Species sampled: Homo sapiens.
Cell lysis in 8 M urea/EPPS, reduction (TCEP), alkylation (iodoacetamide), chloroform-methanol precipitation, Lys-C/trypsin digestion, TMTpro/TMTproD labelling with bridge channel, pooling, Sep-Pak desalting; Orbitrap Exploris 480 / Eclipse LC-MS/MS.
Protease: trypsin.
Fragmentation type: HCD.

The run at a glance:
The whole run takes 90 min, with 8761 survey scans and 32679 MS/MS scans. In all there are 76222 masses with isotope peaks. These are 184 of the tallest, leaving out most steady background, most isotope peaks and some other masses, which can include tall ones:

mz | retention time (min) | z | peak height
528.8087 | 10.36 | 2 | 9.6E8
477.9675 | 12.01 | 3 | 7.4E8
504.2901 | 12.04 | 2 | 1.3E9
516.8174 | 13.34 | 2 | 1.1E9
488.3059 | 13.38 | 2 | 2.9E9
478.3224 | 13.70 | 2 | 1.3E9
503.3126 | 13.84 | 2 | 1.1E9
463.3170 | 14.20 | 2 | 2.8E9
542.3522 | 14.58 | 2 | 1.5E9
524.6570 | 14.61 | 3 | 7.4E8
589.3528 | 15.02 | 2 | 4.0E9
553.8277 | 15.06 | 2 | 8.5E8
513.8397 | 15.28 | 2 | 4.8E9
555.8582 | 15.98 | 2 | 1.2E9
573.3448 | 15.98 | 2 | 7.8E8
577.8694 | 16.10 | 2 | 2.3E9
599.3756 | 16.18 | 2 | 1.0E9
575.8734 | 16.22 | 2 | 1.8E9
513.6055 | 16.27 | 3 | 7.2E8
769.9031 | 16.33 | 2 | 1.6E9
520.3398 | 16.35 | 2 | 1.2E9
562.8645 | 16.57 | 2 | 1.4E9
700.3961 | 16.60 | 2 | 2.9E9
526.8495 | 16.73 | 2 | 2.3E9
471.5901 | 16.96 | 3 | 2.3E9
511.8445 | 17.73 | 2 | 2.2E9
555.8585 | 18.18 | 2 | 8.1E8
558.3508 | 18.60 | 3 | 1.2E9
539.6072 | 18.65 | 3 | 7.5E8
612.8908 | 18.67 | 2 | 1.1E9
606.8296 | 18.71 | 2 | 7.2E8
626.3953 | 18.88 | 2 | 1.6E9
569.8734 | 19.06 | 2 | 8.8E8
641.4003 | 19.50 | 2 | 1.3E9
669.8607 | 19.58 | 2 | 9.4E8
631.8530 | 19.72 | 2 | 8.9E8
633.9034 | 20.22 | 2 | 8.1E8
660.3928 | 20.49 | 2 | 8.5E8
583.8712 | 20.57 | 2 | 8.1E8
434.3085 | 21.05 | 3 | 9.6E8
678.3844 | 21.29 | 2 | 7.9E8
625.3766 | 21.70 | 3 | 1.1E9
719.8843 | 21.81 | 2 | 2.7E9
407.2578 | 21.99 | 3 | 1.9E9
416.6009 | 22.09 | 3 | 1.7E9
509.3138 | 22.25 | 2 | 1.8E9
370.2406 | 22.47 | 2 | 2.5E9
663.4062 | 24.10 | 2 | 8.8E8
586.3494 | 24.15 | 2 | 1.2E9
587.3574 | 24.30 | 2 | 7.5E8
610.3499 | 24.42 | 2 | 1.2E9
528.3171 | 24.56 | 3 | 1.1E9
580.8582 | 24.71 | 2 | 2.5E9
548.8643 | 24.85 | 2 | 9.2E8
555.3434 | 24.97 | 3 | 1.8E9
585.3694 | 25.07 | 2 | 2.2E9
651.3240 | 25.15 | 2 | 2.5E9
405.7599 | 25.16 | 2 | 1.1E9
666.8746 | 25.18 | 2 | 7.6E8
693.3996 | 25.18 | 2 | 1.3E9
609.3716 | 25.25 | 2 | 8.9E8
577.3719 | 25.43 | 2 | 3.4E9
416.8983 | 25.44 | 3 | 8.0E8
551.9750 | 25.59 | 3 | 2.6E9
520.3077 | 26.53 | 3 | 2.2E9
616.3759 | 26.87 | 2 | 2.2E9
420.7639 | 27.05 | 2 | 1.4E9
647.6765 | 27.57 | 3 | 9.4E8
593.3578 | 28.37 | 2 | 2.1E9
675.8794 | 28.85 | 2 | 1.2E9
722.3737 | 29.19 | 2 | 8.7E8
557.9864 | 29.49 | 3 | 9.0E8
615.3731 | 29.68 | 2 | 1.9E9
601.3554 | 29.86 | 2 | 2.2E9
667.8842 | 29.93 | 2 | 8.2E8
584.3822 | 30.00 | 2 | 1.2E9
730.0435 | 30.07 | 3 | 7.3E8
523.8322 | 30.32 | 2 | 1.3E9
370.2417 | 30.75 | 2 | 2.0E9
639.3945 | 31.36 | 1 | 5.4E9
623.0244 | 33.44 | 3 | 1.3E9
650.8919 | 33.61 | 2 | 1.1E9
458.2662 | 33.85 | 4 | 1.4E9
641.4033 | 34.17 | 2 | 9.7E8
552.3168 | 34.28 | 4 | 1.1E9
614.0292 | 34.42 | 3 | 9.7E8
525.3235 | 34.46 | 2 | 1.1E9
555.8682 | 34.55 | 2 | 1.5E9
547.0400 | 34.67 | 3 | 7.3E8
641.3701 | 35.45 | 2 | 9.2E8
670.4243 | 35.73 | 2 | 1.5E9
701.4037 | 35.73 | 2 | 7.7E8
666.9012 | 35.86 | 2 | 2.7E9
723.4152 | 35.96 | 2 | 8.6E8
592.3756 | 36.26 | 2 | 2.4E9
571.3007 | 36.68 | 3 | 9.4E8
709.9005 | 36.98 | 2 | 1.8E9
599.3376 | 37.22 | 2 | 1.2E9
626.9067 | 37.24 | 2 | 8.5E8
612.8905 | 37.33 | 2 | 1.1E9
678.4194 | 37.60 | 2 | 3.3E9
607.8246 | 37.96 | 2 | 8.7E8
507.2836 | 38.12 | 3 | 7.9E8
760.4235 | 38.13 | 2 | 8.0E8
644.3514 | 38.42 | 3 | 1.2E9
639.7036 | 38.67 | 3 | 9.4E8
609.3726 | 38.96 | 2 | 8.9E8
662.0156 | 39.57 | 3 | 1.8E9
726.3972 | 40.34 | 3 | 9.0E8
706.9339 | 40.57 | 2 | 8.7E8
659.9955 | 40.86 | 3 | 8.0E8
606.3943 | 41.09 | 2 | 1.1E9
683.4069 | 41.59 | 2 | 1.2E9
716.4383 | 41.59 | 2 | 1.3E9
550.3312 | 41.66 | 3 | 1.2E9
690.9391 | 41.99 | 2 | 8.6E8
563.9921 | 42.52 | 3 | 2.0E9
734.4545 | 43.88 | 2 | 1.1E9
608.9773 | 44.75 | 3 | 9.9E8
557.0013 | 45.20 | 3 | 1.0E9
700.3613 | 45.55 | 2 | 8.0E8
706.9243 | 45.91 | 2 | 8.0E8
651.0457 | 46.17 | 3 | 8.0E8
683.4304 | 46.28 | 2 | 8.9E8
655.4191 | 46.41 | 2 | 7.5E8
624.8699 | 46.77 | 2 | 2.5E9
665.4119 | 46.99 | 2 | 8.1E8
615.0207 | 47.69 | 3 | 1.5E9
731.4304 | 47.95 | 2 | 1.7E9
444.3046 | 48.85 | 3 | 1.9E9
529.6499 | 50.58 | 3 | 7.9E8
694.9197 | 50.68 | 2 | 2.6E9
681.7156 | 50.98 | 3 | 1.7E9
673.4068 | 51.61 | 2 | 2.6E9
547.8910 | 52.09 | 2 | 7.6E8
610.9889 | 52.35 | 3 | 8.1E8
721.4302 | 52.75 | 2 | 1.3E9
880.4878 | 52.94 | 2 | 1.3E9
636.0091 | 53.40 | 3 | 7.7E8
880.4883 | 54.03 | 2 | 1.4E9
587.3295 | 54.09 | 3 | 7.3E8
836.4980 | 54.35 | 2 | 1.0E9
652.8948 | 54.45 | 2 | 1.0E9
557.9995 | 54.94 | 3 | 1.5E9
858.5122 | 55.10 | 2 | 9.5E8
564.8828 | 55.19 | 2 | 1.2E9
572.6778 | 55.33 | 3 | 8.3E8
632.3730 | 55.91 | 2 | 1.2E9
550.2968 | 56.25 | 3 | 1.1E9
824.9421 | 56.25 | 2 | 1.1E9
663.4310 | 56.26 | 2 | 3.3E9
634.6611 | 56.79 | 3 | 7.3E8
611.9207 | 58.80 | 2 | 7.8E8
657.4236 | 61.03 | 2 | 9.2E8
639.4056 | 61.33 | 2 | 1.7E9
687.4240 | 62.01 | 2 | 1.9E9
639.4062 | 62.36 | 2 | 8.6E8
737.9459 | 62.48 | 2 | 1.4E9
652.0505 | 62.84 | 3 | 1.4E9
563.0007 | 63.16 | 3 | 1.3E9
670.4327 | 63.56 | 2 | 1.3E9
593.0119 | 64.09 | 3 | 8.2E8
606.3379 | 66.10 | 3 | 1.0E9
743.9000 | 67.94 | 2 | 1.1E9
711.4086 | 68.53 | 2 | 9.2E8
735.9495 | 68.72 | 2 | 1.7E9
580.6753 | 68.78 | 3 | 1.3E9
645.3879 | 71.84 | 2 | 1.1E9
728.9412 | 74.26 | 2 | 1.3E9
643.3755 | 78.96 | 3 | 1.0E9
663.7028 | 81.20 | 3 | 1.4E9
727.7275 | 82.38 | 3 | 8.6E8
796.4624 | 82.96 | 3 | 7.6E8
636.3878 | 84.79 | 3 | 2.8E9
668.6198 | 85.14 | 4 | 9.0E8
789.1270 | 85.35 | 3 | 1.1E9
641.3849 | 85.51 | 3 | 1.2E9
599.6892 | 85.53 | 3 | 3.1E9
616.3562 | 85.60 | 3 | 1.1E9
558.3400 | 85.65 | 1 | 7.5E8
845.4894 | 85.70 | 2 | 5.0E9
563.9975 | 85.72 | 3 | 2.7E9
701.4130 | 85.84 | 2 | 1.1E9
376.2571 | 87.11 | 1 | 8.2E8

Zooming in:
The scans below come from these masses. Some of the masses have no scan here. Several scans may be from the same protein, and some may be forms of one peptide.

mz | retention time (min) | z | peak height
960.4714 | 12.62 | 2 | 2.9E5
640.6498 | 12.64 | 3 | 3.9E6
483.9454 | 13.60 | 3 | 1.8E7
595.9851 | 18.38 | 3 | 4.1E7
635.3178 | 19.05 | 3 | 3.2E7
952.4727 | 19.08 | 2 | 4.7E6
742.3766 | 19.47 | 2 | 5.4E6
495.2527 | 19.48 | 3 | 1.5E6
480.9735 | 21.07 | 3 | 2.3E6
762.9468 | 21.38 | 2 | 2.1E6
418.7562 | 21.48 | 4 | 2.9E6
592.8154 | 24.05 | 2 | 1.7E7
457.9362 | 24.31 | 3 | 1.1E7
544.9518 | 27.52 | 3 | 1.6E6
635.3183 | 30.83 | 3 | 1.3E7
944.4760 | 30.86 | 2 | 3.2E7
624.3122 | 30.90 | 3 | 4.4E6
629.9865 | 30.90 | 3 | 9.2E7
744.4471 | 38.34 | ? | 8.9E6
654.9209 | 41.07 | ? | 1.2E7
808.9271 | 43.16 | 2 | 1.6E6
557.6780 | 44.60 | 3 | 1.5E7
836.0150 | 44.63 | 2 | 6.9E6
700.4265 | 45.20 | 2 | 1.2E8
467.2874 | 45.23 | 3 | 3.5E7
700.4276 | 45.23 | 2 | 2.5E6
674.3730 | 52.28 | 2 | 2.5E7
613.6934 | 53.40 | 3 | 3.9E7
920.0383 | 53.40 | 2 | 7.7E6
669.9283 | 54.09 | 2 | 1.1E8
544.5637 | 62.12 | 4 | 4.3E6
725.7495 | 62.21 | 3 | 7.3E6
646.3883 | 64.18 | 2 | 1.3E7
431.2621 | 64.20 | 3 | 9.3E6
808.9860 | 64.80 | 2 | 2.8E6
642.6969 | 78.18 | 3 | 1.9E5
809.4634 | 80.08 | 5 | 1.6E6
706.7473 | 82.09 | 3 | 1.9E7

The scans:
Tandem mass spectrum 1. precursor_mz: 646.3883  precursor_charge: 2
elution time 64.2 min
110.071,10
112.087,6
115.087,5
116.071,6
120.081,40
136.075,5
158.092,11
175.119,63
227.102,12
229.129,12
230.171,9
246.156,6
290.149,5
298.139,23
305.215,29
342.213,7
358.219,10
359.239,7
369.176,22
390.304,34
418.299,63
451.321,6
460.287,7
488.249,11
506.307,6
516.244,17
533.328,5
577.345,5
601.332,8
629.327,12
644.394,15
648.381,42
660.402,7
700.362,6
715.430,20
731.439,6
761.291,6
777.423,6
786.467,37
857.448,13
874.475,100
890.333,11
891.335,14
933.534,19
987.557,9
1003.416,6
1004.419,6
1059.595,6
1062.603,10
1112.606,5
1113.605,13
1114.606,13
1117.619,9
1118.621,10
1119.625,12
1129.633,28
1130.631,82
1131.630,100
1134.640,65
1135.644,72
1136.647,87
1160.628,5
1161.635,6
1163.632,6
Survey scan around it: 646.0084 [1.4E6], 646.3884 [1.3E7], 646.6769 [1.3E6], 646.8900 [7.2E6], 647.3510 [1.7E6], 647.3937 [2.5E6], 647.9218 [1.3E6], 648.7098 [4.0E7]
Annotation: 175.119 y1, 246.156 y2, 359.239 y3, 506.307 y4, 577.345 y5, 648.381 y6, 777.423 y7, 874.475 y8, 418.299 b1, 644.394 b3, 715.430 b4, 786.467 b5, 933.534 b6, 158.092 y1-NH3, 229.129 y2-NH3, 342.213 y3-NH3, 857.448 y8-NH3, 390.304 a1, 290.149 int AAF, 298.139 int PEA, 369.176 int PEAA, 516.244 int PEAAF, 629.327 int PEAAFL, 112.087 R-NH3 immonium, 120.081 F immonium, 305.215 tag ion
Peptide call: [+304.2071]-LPEAAFLAR [99%]
Source protein: Coatomer subunit beta' (COPB2, P35606)

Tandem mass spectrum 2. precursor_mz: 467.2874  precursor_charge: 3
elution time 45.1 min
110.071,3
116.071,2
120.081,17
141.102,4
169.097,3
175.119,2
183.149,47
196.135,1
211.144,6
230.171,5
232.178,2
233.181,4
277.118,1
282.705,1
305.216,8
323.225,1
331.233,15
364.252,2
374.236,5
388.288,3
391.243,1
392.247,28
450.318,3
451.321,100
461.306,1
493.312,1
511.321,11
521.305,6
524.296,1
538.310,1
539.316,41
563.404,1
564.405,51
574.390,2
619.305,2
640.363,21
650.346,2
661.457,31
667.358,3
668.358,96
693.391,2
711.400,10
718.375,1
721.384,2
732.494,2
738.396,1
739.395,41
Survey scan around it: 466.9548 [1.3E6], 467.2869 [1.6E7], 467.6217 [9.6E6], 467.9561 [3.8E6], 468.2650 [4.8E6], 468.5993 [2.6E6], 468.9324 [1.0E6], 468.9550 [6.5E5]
Annotation: 451.321 y1, 564.405 y2, 282.705 y2++, 661.457 y3, 331.233 y3++, 732.494 y4, 392.247 b1, 539.316 b2, 668.358 b3, 739.395 b4, 521.305 b2-H2O, 650.346 b3-H2O, 721.384 b4-H2O, 364.252 a1, 511.321 a2, 640.363 a3, 711.400 a4, 141.102 int AP-CO, 169.097 int AP, 183.149 int PI-CO, 211.144 int PI, 277.118 int FE, 120.081 F immonium, 305.216 tag ion
Peptide call: [+304.2071]-SFEAPIK[+304.2071] [99%]
Source protein: Signal peptide peptidase (HM13, Q8TCT9)

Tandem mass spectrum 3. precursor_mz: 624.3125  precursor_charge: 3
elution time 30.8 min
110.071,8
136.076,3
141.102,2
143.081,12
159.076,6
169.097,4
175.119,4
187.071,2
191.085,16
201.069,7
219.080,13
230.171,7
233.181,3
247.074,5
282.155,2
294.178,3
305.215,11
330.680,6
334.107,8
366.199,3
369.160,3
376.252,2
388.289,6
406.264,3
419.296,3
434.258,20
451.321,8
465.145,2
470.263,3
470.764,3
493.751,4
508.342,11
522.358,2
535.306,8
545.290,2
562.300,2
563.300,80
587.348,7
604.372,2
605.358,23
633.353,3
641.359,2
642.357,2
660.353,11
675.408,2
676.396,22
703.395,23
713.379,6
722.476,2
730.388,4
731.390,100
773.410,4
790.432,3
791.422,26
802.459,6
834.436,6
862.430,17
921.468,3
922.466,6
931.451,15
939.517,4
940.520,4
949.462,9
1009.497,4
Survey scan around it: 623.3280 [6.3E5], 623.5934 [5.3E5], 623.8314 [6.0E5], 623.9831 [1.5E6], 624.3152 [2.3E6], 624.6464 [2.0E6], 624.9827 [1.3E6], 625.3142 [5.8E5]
Annotation: 451.321 y1, 508.342 y2, 605.358 y3, 676.396 y4, 791.422 y5, 922.466 y6, 1009.497 y7, 434.258 b1, 563.300 b2, 660.353 b3, 731.390 b4, 862.430 b5, 949.462 b6, 587.348 y3-H2O, 773.410 y5-H2O, 545.290 b2-H2O, 713.379 b4-H2O, 931.451 b6-H2O, 406.264 a1, 535.306 a2, 703.395 a4, 834.436 a5, 921.468 a6, 141.102 int PA-CO, 159.076 int DA-CO, 169.097 int PA, 187.071 int DA, 191.085 int MS-CO, 201.069 int MS-H2O, 219.080 int MS, 247.074 int MD, 334.107 int SMD, 465.145 int MSMD, 305.215 tag ion
Peptide call: [+304.2071]-EEPAMSMDAN[-17.0265]GK[+304.2071] [75%]
Source protein: Coatomer subunit beta' (COPB2, P35606), if the peptide is right

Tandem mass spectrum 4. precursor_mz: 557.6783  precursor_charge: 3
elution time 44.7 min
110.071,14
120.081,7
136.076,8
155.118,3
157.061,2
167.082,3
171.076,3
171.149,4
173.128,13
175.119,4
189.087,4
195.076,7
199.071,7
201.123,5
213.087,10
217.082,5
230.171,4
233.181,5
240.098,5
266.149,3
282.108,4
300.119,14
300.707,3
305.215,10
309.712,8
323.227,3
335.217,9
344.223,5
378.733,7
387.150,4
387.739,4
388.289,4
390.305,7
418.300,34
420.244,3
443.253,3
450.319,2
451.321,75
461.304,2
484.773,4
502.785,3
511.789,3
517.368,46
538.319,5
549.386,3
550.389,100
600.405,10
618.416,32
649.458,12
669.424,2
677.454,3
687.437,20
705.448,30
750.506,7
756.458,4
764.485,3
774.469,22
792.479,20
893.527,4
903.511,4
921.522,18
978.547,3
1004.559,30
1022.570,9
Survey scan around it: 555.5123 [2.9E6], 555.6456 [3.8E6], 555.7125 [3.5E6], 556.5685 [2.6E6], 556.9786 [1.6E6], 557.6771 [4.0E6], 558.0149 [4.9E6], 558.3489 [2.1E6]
Annotation: 451.321 y1, 550.389 y2, 649.458 y3, 750.506 y4, 418.300 b1, 517.368 b2, 618.416 b3, 705.448 b4, 792.479 b5, 921.522 b6, 1022.570 b7, 600.405 b3-H2O, 687.437 b4-H2O, 774.469 b5-H2O, 903.511 b6-H2O, 1004.559 b7-H2O, 390.305 a1, 677.454 a4, 764.485 a5, 893.527 a6, 171.076 int TS-H2O, 173.128 int VT-CO, 189.087 int TS, 199.071 int SE-H2O, 201.123 int VT, 217.082 int SE, 305.215 tag ion
Peptide call: [+304.2071]-IVTSSETVVK[+304.2071] [99%]
Source protein: Unconventional myosin-Vc (MYO5C, Q9NQX4)

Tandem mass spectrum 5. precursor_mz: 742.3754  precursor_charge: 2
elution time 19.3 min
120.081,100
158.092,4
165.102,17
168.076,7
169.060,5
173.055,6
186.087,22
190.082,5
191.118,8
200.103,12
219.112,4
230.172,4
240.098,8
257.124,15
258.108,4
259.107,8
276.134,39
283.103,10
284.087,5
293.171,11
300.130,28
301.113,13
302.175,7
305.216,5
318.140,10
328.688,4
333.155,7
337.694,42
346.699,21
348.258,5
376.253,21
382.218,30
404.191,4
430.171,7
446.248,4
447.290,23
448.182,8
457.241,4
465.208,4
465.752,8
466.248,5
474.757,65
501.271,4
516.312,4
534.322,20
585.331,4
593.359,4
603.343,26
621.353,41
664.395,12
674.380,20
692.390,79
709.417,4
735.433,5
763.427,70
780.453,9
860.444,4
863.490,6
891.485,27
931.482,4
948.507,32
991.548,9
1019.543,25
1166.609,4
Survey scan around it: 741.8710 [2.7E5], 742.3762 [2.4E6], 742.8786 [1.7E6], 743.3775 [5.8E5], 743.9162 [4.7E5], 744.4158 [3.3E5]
Annotation: 190.082 y2, 318.140 y3, 465.208 y4, 376.253 b1, 447.290 b2, 534.322 b3, 621.353 b4, 692.390 b5, 763.427 b6, 891.485 b7, 948.507 b8, 1019.543 b9, 1166.609 b10, 173.055 y2-NH3, 300.130 y3-H2O, 301.113 y3-NH3, 448.182 y4-NH3, 516.312 b3-H2O, 603.343 b4-H2O, 674.380 b5-H2O, 931.482 b8-NH3, 348.258 a1, 593.359 a4, 664.395 a5, 735.433 a6, 863.490 a7, 991.548 a9, 158.092 int QG-CO, 186.087 int QG, 191.118 int AF-CO, 200.103 int AQ, 219.112 int AF, 257.124 int AQG, 276.134 int FQ, 333.155 int FQG, 404.191 int QGAF, 120.081 F immonium, 305.216 tag ion
Peptide call: [+304.2071]-AASSAAQGAFQGN [99%]
Source protein: Secretory carrier-associated membrane protein 2 (SCAMP2, O15127)

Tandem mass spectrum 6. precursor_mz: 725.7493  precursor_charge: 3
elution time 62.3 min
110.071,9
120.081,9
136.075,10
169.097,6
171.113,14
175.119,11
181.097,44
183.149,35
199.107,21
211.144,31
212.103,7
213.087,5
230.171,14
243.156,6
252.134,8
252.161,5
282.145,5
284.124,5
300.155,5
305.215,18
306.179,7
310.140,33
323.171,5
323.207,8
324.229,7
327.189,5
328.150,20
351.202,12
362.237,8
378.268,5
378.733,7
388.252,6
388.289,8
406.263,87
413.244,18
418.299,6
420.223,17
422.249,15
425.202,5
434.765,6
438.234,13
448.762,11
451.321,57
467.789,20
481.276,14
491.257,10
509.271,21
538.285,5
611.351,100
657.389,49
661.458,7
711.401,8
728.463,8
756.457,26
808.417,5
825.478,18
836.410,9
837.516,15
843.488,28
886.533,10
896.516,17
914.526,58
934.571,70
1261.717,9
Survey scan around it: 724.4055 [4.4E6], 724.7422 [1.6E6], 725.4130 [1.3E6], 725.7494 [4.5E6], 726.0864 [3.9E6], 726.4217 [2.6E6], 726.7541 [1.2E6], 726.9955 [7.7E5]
Annotation: 451.321 y1, 611.351 y2, 306.179 y2++, 837.516 y4, 934.571 y5, 467.789 y5++, 1261.717 y8, 406.263 b1, 657.389 b4, 756.457 b5, 843.488 b6, 914.526 b7, 825.478 b6-H2O, 896.516 b7-H2O, 378.268 a1, 728.463 a5, 886.533 a7, 169.097 int AP, 171.113 int PT-CO, 181.097 int PT-H2O, 183.149 int PL-CO, 199.107 int PT, 211.144 int PL, 252.134 int PPG, 310.140 int PTE-H2O, 324.229 int PLL, 328.150 int PTE, 351.202 int PPGV, 425.202 int PTEP, 438.234 int PPGVS, 509.271 int PPGVSA, 538.285 int PTEPL, 305.215 tag ion
Peptide call: [+304.2071]-TPPGVSAPTEPLLC[+57.0215]K[+304.2071] [99%]
Source protein: RNA-binding motif, single-stranded-interacting protein 1 (RBMS1, P29558)

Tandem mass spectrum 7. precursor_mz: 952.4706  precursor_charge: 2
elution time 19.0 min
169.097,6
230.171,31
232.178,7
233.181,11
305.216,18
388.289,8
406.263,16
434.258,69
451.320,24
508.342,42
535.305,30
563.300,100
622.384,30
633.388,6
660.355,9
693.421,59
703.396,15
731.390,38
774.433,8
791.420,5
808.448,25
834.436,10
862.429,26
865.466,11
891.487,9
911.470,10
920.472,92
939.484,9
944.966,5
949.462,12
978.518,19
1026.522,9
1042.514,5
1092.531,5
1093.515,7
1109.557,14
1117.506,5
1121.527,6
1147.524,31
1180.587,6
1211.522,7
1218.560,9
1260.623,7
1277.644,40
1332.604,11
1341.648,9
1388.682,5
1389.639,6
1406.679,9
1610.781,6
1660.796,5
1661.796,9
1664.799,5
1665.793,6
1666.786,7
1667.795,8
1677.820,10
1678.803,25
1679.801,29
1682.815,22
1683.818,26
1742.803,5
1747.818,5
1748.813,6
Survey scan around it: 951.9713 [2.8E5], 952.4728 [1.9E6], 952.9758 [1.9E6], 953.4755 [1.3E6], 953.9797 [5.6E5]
Annotation: 451.320 y1, 508.342 y2, 622.384 y3, 693.421 y4, 808.448 y5, 1042.514 y7, 1341.648 y10, 434.258 b1, 563.300 b2, 660.355 b3, 731.390 b4, 862.429 b5, 949.462 b6, 1211.522 b8, 791.420 y5-NH3, 891.487 y6-CH4SO, 978.518 y7-CH4SO, 1109.557 y8-CH4SO, 1277.644 y10-CH4SO, 1147.524 b8-CH4SO, 1218.560 b9-CH4SO, 1332.604 b10-CH4SO, 406.263 a1, 535.305 a2, 703.396 a4, 834.436 a5, 920.472 p-CH4SO++, 169.097 int PA, 305.216 tag ion
Peptide call: [+304.2071]-EEPAMSM[+15.9949]DANGK[+304.2071] [95%]
Source protein: Coatomer subunit beta' (COPB2, P35606)

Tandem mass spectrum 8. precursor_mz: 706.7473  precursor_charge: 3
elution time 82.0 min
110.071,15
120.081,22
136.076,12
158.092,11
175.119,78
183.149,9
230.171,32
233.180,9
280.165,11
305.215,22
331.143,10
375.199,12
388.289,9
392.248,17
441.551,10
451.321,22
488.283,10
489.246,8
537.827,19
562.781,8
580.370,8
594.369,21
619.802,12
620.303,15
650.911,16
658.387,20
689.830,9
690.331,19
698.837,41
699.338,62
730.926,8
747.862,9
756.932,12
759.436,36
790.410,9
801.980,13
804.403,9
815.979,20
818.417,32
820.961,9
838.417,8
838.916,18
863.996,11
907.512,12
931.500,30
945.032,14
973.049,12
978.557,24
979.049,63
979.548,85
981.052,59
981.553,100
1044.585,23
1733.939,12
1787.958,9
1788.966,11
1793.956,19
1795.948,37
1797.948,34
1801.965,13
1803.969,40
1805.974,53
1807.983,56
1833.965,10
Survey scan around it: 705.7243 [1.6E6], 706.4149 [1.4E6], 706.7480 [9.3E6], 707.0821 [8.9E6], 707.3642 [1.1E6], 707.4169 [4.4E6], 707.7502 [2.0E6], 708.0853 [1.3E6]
Annotation: 175.119 y1, 375.199 y3, 488.283 y4, 658.387 y6, 818.417 y7, 931.500 y8, 1044.585 y9, 863.996 y12++, 392.248 b1, 537.827 b4++, 594.369 b5++, 650.911 b6++, 730.926 b7++, 759.436 b8++, 815.979 b9++, 158.092 y1-NH3, 331.143 int LC[+57.0215]G, 136.076 Y immonium, 305.215 tag ion
Peptide call: [+304.2071]-SYSK[+304.2071]LLC[+57.0215]GLLAER [99%]
Source protein: Macrophage migration inhibitory factor (MIF, P14174)

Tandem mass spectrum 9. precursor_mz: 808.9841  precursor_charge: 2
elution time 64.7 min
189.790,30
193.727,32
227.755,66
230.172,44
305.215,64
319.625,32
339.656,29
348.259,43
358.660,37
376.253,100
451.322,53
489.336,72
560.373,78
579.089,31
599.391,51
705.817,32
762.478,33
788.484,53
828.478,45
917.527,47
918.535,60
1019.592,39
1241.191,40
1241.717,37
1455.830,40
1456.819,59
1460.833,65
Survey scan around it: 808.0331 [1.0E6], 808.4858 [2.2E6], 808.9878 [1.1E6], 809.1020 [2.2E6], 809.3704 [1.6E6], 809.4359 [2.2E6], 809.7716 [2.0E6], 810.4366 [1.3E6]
Annotation: 451.322 y1, 828.478 y4, 376.253 b1, 489.336 b2, 560.373 b3, 788.484 b5, 917.527 b6, 348.259 a1, 305.215 tag ion, 918.535 b6 13C
Peptide call: [+304.2071]-ALALDETFK[+304.2071] as its M+1 isotope [99%]
Source protein: Tetratricopeptide repeat protein 14 (TTC14, Q96N46)

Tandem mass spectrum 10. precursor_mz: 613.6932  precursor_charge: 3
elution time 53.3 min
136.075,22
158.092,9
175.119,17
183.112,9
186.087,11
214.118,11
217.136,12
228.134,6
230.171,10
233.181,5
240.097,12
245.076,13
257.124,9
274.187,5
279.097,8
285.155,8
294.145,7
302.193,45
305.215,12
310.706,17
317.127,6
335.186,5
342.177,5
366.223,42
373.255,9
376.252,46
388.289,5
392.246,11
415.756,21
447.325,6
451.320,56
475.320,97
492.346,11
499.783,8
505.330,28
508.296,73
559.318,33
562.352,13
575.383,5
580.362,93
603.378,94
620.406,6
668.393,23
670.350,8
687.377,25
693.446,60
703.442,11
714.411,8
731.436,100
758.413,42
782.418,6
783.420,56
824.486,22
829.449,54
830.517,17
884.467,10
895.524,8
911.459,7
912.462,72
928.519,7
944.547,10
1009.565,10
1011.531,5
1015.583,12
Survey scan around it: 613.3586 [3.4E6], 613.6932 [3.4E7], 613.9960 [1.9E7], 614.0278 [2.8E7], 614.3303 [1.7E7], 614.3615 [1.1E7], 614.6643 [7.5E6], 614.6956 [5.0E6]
Annotation: 451.320 y1, 580.362 y2, 693.446 y3, 824.486 y4, 895.524 y5, 1009.565 y6, 376.252 b1, 475.320 b2, 603.378 b3, 731.436 b4, 944.547 b6, 1015.583 b7, 562.352 y2-H2O, 714.411 b4-NH3, 447.325 a2, 575.383 a3, 703.442 a4, 158.092 int NA-CO, 186.087 int NA, 214.118 int VN, 228.134 int VQ, 257.124 int QQ, 285.155 int VNA, 317.127 int NAM, 342.177 int QVN, 305.215 tag ion
Peptide call: [+304.2071]-AVQQVNAMIEK[+304.2071] [99%]
Source protein: Deoxyhypusine synthase (DHPS, P49366)
Further peaks fit a co-eluting peptide: [+304.2071]-SLYDEVAAQGEVVR/3 at m/z 614.00, with 175.119 y1, 274.187 y2, 373.255 y3, 505.330 b2, 559.318 y5, 668.393 b3, 687.377 y6, 758.413 y7, 783.420 b4, 829.449 y8, 912.462 b5, 928.519 y9, 1011.531 b6

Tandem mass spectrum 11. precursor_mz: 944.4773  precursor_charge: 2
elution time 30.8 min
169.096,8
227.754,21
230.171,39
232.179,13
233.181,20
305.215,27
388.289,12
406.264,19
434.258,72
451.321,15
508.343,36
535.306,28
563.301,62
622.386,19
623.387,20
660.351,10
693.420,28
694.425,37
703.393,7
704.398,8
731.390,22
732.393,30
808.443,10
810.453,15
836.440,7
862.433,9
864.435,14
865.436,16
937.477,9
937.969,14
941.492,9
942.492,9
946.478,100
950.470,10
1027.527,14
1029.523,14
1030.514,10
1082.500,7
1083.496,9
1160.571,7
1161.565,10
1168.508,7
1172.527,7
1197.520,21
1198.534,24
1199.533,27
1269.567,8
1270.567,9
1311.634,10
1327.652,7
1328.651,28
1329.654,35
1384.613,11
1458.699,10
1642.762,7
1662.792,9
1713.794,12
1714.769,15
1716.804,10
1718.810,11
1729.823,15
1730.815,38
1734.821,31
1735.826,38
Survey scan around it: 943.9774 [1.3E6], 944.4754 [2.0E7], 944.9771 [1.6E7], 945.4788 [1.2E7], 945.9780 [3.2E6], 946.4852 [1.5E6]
Relative to scan 7, this peptide measures about 15.99 Da lighter. Recurring here: that scan's b3, b4, b5, y1, y2, y3, y4 and y5.
Annotation: 451.321 y1, 508.343 y2, 622.386 y3, 693.420 y4, 808.443 y5, 434.258 b1, 563.301 b2, 660.351 b3, 731.390 b4, 862.433 b5, 406.264 a1, 535.306 a2, 703.393 a4, 305.215 tag ion
Peptide call: [+304.2071]-EEPAMSMDANGK[+304.2071] [99%]
Source protein: Coatomer subunit beta' (COPB2, P35606)

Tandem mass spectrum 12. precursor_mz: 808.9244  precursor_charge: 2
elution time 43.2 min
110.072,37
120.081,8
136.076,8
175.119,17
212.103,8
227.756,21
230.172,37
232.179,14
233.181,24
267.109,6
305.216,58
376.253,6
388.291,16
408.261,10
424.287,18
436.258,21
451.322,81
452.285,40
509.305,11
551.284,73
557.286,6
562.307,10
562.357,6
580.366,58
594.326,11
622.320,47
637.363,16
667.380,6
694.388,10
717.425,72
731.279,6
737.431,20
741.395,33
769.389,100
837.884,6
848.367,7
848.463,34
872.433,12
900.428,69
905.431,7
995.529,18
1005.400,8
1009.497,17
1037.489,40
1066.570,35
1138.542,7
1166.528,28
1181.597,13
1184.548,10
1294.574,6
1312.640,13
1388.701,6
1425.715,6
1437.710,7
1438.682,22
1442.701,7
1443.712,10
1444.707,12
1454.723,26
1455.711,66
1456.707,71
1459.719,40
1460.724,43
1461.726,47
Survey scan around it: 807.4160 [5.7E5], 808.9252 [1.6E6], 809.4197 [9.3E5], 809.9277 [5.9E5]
Annotation: 451.322 y1, 580.366 y2, 717.425 y3, 848.463 y4, 995.529 y5, 1066.570 y6, 1181.597 y7, 436.258 b1, 551.284 b2, 622.320 b3, 769.389 b4, 900.428 b5, 1037.489 b6, 1166.528 b7, 562.357 y2-H2O, 408.261 a1, 594.326 a3, 741.395 a4, 872.433 a5, 1009.497 a6, 1138.542 a7, 267.109 int HE, 110.072 H immonium, 120.081 F immonium, 305.216 tag ion
Peptide call: [+304.2071]-MDAFMHEK[+304.2071] [99%]
Source protein: Deoxyhypusine synthase (DHPS, P49366)

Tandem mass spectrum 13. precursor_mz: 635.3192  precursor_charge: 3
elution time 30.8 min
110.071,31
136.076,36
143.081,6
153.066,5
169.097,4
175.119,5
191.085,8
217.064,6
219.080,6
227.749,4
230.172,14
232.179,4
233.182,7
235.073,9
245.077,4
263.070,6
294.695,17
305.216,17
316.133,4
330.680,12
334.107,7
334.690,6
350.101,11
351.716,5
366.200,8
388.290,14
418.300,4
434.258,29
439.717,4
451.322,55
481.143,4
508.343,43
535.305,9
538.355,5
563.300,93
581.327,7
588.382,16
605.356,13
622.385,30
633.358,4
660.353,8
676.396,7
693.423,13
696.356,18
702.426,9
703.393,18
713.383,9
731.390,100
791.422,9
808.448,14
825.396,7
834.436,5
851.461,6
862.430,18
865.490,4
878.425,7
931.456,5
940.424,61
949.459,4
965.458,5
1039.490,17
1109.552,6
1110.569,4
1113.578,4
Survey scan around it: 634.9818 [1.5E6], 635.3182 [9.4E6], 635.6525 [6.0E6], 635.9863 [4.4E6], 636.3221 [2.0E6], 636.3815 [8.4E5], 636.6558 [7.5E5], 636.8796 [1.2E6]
The same neutral mass as scan 7, at another charge, but 12 min later. Shared peaks include scan 7's b4, b5, b6, y1, y2, y3, y4 and y5.
Annotation: 451.322 y1, 508.343 y2, 622.385 y3, 693.423 y4, 808.448 y5, 434.258 b1, 563.300 b2, 660.353 b3, 731.390 b4, 862.430 b5, 949.459 b6, 605.356 y3-NH3, 676.396 y4-NH3, 791.422 y5-NH3, 713.383 b4-H2O, 931.456 b6-H2O, 535.305 a2, 703.393 a4, 834.436 a5, 169.097 int PA, 191.085 int MS-CO, 217.064 int SM[+15.9949]-H2O, 219.080 int MS, 235.073 int SM[+15.9949], 263.070 int M[+15.9949]D, 334.107 int M[+15.9949]DA, 350.101 int SM[+15.9949]D, 481.143 int MSM[+15.9949]D, 305.216 tag ion
Peptide call: [+304.2071]-EEPAMSM[+15.9949]DANGK[+304.2071] [65%]; else [+304.2071]-EEPAM[+15.9949]SMDANGK[+304.2071] [35%]
Source protein: Coatomer subunit beta' (COPB2, P35606)
Further peaks fit a co-eluting peptide: [+304.2071]-EFDEDVYNHK[+304.2071]/3 at m/z 635.33, with 581.327 b2, 588.382 y2, 696.356 b3, 702.426 y3, 825.396 b4, 865.490 y4, 940.424 b5, 1039.490 b6

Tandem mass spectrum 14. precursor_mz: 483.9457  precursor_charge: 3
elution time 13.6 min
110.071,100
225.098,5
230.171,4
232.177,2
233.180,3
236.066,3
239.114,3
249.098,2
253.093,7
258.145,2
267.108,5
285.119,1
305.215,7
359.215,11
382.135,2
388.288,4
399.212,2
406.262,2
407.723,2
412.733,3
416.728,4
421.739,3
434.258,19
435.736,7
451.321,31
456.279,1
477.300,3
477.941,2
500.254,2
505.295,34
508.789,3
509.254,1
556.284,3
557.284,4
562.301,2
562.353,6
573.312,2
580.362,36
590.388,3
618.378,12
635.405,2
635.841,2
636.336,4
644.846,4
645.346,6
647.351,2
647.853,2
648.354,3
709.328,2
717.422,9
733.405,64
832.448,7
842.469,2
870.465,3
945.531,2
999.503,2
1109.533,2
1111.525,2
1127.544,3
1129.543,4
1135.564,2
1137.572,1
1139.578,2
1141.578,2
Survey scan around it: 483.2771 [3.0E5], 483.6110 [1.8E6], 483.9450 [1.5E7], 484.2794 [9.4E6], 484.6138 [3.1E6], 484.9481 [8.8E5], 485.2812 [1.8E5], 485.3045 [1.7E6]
Annotation: 451.321 y1, 580.362 y2, 717.422 y3, 359.215 y3++, 832.448 y4, 416.728 y4++, 945.531 y5, 508.789 y6++, 434.258 b1, 505.295 b2, 618.378 b3, 733.405 b4, 870.465 b5, 435.736 b5++, 999.503 b6, 500.254 b6++, 562.353 y2-H2O, 407.723 y4-H2O++, 406.262 a1, 477.300 a2, 590.388 a3, 842.469 a5, 477.941 p-H2O+++, 225.098 int DH-CO, 239.114 int HE-CO, 249.098 int HE-H2O, 253.093 int DH, 267.108 int HE, 382.135 int DHE, 110.071 H immonium, 305.215 tag ion
Peptide call: [+304.2071]-EAIDHEK[+304.2071] [99%]
Source protein: Ribosomal protein S6 kinase alpha-1 (RPS6KA1, Q15418)

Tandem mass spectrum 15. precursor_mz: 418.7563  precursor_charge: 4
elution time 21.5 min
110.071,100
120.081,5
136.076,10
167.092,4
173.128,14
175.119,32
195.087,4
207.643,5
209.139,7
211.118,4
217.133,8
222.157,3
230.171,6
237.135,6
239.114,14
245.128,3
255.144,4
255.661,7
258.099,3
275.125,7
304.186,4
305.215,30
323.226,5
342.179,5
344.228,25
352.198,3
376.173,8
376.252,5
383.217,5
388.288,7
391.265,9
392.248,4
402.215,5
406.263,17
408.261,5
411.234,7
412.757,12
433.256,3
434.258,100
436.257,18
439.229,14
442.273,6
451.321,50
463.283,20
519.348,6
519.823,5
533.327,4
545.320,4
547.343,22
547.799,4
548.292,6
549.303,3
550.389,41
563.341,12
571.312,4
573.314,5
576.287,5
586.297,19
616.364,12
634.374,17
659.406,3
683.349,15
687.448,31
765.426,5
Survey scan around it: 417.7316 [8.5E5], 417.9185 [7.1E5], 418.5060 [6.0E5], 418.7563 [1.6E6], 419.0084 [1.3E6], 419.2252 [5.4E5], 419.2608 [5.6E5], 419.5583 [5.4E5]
Annotation: 451.321 y1, 550.389 y2, 687.448 y3, 344.228 y3++, 412.757 y4++, 463.283 y5++, 519.823 y6++, 563.341 y7++, 434.258 b1, 547.343 b2, 634.374 b3, 616.364 b3-H2O, 406.263 a1, 519.348 a2, 209.139 int HV-CO, 211.118 int TH-CO, 237.135 int HV, 239.114 int TH, 275.125 int HH, 352.198 int ITH, 376.173 int THH, 439.229 int SITH, 110.071 H immonium, 305.215 tag ion
Peptide call: [+304.2071]-EISITHHVK[+304.2071] [99%]
Source protein: Ribosomal protein S6 kinase alpha-1 (RPS6KA1, Q15418)

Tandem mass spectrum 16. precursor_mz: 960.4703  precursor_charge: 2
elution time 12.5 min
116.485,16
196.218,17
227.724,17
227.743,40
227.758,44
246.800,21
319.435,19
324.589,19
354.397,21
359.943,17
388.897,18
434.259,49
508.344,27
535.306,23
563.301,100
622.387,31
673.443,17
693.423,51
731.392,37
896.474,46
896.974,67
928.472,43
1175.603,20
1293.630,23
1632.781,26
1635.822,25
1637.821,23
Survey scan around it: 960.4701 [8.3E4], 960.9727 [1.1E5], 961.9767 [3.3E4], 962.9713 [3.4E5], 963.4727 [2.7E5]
Against scan 7, this peptide measures about 16.00 Da heavier. The peaks in common include scan 7's b1, b2, b4, y2, y3 and y4.
Annotation: 508.344 y2, 622.387 y3, 693.423 y4, 434.259 b1, 563.301 b2, 731.392 b4, 535.306 a2, 928.472 p-CH4SO++
Peptide call: [+304.2071]-EEPAM[+15.9949]SM[+15.9949]DANGK[+304.2071] [99%]
Source protein: Coatomer subunit beta' (COPB2, P35606)

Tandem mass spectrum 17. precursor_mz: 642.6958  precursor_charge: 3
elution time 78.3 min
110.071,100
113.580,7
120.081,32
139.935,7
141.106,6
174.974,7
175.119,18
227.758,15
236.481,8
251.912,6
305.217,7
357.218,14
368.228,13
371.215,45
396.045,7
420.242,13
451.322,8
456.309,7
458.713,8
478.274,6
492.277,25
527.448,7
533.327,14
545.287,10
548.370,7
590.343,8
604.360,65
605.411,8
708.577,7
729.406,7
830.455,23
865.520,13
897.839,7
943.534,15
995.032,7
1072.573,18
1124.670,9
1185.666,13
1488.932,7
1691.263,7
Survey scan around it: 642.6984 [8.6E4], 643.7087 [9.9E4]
Annotation: 175.119 y1, 545.287 y4, 729.406 y6, 830.455 y7, 943.534 y8, 1072.573 y9, 1185.666 y10, 420.242 b1, 533.327 b2, 604.360 b3, 371.215 b4++, 492.277 b6++, 368.228 y3-NH3, 590.343 b8-H2O++, 110.071 H immonium
Peptide call: [+304.2071]-DIAHLEITALC[+57.0215]PLR [99%]
Source protein: Tetratricopeptide repeat protein 14 (TTC14, Q96N46)

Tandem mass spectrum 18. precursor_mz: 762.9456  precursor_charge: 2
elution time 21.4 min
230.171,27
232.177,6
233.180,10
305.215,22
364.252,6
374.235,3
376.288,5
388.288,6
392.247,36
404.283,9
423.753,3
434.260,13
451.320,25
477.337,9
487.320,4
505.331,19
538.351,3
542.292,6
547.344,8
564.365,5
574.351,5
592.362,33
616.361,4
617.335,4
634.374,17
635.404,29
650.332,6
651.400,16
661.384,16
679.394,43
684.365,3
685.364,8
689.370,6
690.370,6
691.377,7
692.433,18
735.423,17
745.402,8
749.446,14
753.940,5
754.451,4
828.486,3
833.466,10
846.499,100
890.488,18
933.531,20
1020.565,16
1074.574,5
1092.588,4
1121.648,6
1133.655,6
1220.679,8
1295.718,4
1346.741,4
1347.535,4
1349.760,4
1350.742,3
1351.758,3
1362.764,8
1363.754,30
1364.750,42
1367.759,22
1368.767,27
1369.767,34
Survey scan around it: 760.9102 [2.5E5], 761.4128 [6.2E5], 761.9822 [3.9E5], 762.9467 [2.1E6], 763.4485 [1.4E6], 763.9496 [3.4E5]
Annotation: 451.320 y1, 538.351 y2, 635.404 y3, 749.446 y5, 846.499 y6, 423.753 y6++, 933.531 y7, 1020.565 y8, 1133.655 y9, 392.247 b1, 505.331 b2, 592.362 b3, 679.394 b4, 833.466 b6, 890.488 b7, 1074.574 b9, 828.486 y6-H2O, 487.320 b2-H2O, 574.351 b3-H2O, 661.384 b4-H2O, 364.252 a1, 477.337 a2, 564.365 a3, 651.400 a4, 753.940 p-H2O++, 305.215 tag ion
Peptide call: [+304.2071]-SLSSPGGPSK[+304.2071] [99%]
Source protein: Tether containing UBX domain for GLUT4 (ASPSCR1, Q9BZE9)

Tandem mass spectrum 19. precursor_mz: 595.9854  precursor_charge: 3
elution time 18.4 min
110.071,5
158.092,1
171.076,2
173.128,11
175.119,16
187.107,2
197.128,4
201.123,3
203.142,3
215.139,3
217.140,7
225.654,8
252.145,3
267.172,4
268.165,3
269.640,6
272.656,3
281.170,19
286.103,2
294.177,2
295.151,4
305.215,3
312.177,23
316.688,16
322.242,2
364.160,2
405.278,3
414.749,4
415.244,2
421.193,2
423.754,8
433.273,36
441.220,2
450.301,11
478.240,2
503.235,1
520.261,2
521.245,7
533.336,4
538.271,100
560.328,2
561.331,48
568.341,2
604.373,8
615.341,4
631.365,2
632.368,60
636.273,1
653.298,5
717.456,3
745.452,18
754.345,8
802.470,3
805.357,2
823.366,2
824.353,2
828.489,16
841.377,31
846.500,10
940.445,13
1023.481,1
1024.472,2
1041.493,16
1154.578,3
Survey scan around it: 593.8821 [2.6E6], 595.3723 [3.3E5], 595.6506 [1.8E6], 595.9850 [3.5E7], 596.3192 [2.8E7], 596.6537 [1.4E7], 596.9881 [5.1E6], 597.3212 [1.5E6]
Annotation: 175.119 y1, 312.177 y2, 441.220 y3, 538.271 y4, 269.640 y4++, 653.298 y5, 754.345 y6, 841.377 y7, 421.193 y7++, 940.445 y8, 1041.493 y9, 521.245 y9++, 1154.578 y10, 433.273 b1, 561.331 b2, 632.368 b3, 745.452 b4, 846.500 b5, 158.092 y1-NH3, 295.151 y2-NH3, 520.261 y4-H2O, 636.273 y5-NH3, 823.366 y7-H2O, 824.353 y7-NH3, 1023.481 y9-H2O, 1024.472 y9-NH3, 615.341 b3-NH3, 828.489 b5-H2O, 405.278 a1, 533.336 a2, 604.373 a3, 717.456 a4, 173.128 int TV-CO, 187.107 int VS, 197.128 int LT-H2O, 201.123 int TV, 215.139 int LT, 364.160 int PEH, 110.071 H immonium, 305.215 tag ion
Peptide call: [+304.2071]-QQALTVSTDPEHR [99%]
Source protein: Coatomer subunit beta' (COPB2, P35606)

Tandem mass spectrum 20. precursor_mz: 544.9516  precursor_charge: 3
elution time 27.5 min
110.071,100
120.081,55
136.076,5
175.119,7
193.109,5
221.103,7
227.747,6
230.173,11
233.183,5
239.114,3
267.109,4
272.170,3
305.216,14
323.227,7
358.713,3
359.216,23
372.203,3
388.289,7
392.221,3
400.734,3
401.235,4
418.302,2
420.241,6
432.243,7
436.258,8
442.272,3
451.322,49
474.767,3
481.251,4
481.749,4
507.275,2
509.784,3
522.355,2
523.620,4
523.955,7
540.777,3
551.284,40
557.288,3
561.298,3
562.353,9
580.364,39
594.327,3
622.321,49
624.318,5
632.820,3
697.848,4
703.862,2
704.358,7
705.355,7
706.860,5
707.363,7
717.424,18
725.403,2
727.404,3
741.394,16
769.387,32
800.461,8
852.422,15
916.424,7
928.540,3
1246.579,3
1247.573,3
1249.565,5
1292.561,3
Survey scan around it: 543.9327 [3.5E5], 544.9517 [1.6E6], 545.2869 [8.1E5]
Compared with scan 12, this peptide measures about 16.00 Da heavier. Recurring here: scan 12's b1, b2, b3, b4, y1, y2 and y3. Moved by the same mass: that scan's b5 to 916.424.
Annotation: 451.322 y1, 580.364 y2, 717.424 y3, 359.216 y3++, 436.258 b1, 551.284 b2, 622.321 b3, 769.387 b4, 916.424 b5, 562.353 y2-H2O, 800.461 y4-CH4SO, 852.422 b5-CH4SO, 594.327 a3, 741.394 a4, 523.620 p-CH4SO+++, 239.114 int HE-CO, 267.109 int HE, 110.071 H immonium, 120.081 F immonium, 305.216 tag ion
Peptide call: [+304.2071]-MDAFM[+15.9949]HEK[+304.2071] [99%]
Source protein: Deoxyhypusine synthase (DHPS, P49366)

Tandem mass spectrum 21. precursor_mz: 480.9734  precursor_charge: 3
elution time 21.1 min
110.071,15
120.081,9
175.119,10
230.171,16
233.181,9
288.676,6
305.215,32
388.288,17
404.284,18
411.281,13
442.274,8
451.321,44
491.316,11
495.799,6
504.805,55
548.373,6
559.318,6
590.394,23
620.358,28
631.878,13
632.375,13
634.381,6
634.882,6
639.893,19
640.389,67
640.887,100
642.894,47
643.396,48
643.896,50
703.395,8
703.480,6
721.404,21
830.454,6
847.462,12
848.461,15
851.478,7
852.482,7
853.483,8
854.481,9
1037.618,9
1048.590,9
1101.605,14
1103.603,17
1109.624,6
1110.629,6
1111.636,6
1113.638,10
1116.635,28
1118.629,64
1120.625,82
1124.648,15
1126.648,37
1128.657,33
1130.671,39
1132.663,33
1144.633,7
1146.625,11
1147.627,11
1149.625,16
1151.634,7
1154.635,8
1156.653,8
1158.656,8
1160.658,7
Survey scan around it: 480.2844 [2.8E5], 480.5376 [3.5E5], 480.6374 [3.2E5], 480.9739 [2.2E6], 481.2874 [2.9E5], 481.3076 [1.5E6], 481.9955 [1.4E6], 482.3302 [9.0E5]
Annotation: 451.321 y1, 411.281 y4++, 404.284 b1, 491.316 b2, 620.358 b3, 721.404 b4, 495.799 b6++, 590.394 y2-NH3, 703.480 y3-NH3, 703.395 b4-H2O, 305.215 tag ion
Peptide call: [+304.2071]-VSETIRK[+304.2071] [90%]
Source protein: Sodium-dependent phosphate transporter 1 (SLC20A1, Q8WUM9)

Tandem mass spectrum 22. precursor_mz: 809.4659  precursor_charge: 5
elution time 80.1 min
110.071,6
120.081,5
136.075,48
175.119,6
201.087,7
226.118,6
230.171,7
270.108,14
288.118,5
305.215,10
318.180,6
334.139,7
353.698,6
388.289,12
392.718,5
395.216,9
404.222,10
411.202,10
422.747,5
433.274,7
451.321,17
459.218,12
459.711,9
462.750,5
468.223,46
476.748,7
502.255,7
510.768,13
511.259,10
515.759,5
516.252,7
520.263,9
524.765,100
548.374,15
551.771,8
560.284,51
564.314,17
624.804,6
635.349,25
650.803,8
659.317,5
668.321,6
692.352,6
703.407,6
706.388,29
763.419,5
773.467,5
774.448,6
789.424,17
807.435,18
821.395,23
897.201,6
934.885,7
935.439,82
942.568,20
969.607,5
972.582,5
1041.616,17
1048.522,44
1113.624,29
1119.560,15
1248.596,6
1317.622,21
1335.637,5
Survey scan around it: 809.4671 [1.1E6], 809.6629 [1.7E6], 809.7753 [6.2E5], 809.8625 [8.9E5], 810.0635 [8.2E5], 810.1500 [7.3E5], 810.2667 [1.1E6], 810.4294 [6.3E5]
Annotation: 175.119 y1, 774.448 y7, 1113.624 y10, 773.467 y11++, 942.568 y14++, 1041.616 y16++, 934.885 y20+++, 972.582 y21+++, 433.274 b2, 564.314 b3, 635.349 b4, 706.388 b5, 807.435 b6, 789.424 b6-H2O, 969.607 int PTPQLK[+304.2071], 136.075 Y immonium, 305.215 tag ion
Peptide call: [+304.2071]-GAMAATYSALNSSK[+304.2071]PTPQLK[+304.2071]PIESSILAQR [90%]
Source protein: Ribosomal protein S6 kinase alpha-1 (RPS6KA1, Q15418)

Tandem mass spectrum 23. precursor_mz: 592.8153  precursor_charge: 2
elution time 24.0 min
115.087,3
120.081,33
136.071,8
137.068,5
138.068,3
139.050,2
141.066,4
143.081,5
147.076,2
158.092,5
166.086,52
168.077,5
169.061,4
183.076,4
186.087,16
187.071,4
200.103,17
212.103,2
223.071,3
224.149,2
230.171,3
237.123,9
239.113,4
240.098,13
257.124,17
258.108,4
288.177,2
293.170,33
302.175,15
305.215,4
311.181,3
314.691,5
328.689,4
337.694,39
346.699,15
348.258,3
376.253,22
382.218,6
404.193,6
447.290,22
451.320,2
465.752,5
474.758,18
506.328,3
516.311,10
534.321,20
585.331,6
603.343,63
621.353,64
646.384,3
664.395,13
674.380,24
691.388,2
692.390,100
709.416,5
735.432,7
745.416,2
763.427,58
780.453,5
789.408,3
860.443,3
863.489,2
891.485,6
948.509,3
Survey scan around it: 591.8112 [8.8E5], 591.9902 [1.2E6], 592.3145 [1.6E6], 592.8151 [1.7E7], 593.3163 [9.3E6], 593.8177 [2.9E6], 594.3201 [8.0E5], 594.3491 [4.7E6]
Relative to scan 5, the neutral mass is about 299.12 Da lighter. Shared peaks include scan 5's b1, b2, b3, b4, b5, b6, b7 and b8. Shifted by that mass: that scan's y4 to 166.086 (y1 here).
Annotation: 166.086 y1, 237.123 y2, 376.253 b1, 447.290 b2, 534.321 b3, 621.353 b4, 692.390 b5, 763.427 b6, 891.485 b7, 948.509 b8, 404.193 y4-H2O, 516.311 b3-H2O, 603.343 b4-H2O, 674.380 b5-H2O, 745.416 b6-H2O, 348.258 a1, 506.328 a3, 664.395 a5, 735.432 a6, 863.489 a7, 115.087 int AA-CO, 143.081 int AA, 158.092 int QG-CO, 186.087 int QG, 200.103 int AQ, 257.124 int AQG, 120.081 F immonium, 305.215 tag ion
Peptide call: [+304.2071]-AASSAAQGAF [99%]
Source protein: Secretory carrier-associated membrane protein 2 (SCAMP2, O15127)

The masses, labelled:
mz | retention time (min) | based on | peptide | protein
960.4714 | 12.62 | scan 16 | [+304.2071]-EEPAM[+15.9949]SM[+15.9949]DANGK[+304.2071] | COPB2
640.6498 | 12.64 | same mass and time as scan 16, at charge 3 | [+304.2071]-EEPAM[+15.9949]SM[+15.9949]DANGK[+304.2071] | COPB2
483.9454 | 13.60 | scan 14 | [+304.2071]-EAIDHEK[+304.2071] | RPS6KA1
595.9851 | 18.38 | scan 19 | [+304.2071]-QQALTVSTDPEHR | COPB2
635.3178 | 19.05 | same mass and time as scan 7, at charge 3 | [+304.2071]-EEPAMSM[+15.9949]DANGK[+304.2071] | COPB2
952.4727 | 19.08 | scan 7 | [+304.2071]-EEPAMSM[+15.9949]DANGK[+304.2071] | COPB2
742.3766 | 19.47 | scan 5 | [+304.2071]-AASSAAQGAFQGN | SCAMP2
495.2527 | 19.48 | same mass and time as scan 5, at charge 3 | [+304.2071]-AASSAAQGAFQGN | SCAMP2
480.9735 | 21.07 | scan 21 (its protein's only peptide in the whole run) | [+304.2071]-VSETIRK[+304.2071] | SLC20A1 (rests on one peptide)
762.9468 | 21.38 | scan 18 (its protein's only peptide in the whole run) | [+304.2071]-SLSSPGGPSK[+304.2071] | ASPSCR1 (rests on one peptide)
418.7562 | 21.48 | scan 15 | [+304.2071]-EISITHHVK[+304.2071] | RPS6KA1
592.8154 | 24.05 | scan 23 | [+304.2071]-AASSAAQGAF | SCAMP2
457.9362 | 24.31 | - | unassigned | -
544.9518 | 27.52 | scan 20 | [+304.2071]-MDAFM[+15.9949]HEK[+304.2071] | DHPS
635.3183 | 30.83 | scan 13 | [+304.2071]-EEPAMSM[+15.9949]DANGK[+304.2071] (site uncertain) | COPB2
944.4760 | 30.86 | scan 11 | [+304.2071]-EEPAMSMDANGK[+304.2071] | COPB2
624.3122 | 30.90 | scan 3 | [+304.2071]-EEPAMSMDAN[-17.0265]GK[+304.2071] (uncertain) | COPB2, if the peptide is right
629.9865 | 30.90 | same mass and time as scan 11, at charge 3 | [+304.2071]-EEPAMSMDANGK[+304.2071] | COPB2
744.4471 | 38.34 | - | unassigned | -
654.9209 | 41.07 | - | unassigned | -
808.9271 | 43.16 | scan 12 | [+304.2071]-MDAFMHEK[+304.2071] | DHPS
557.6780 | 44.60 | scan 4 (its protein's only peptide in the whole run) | [+304.2071]-IVTSSETVVK[+304.2071] | MYO5C (rests on one peptide)
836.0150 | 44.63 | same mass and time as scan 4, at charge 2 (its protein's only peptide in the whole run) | [+304.2071]-IVTSSETVVK[+304.2071] | MYO5C (rests on one peptide)
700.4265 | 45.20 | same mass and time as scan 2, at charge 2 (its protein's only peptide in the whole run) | [+304.2071]-SFEAPIK[+304.2071] | HM13 (rests on one peptide)
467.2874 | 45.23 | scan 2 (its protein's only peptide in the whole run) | [+304.2071]-SFEAPIK[+304.2071] | HM13 (rests on one peptide)
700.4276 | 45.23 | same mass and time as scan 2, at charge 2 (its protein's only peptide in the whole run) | [+304.2071]-SFEAPIK[+304.2071] | HM13 (rests on one peptide)
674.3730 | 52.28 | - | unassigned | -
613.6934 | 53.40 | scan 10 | [+304.2071]-AVQQVNAMIEK[+304.2071] | DHPS
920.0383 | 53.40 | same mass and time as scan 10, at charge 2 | [+304.2071]-AVQQVNAMIEK[+304.2071] | DHPS
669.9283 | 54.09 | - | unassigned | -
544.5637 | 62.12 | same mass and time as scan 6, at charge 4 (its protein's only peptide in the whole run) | [+304.2071]-TPPGVSAPTEPLLC[+57.0215]K[+304.2071] | RBMS1 (rests on one peptide)
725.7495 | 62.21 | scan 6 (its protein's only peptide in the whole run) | [+304.2071]-TPPGVSAPTEPLLC[+57.0215]K[+304.2071] | RBMS1 (rests on one peptide)
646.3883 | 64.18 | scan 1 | [+304.2071]-LPEAAFLAR | COPB2
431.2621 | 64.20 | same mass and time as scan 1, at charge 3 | [+304.2071]-LPEAAFLAR | COPB2
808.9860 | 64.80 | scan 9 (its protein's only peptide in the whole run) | [+304.2071]-ALALDETFK[+304.2071] as its M+1 isotope | TTC14 (rests on one peptide)
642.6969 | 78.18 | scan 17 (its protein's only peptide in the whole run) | [+304.2071]-DIAHLEITALC[+57.0215]PLR | TTC14 (rests on one peptide)
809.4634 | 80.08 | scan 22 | [+304.2071]-GAMAATYSALNSSK[+304.2071]PTPQLK[+304.2071]PIESSILAQR | RPS6KA1
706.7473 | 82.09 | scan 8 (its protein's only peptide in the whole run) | [+304.2071]-SYSK[+304.2071]LLC[+57.0215]GLLAER | MIF (rests on one peptide)

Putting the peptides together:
- Scans 1, 7, 11, 13, 16 and 19: 3 peptides of Coatomer subunit beta' (COPB2, P35606). These scans cover residues 302-313, 632-644 and 751-759 of its 906 residues. Scan 3 may belong here too.
- Scans 5 and 23: 2 peptides of Secretory carrier-associated membrane protein 2 (SCAMP2, O15127). These scans cover residues 317-329 of its 329 residues.
- Scans 9 and 17: 2 peptides of Tetratricopeptide repeat protein 14 (TTC14, Q96N46). These scans cover residues 155-168 and 408-416 of its 770 residues.
- Scans 10, 12 and 20: 2 peptides of Deoxyhypusine synthase (DHPS, P49366). These scans cover residues 62-72 and 359-366 of its 369 residues.
- Scans 14, 15 and 22: 3 peptides of Ribosomal protein S6 kinase alpha-1 (RPS6KA1, Q15418). These scans cover residues 43-51, 211-217 and 696-725 of its 735 residues.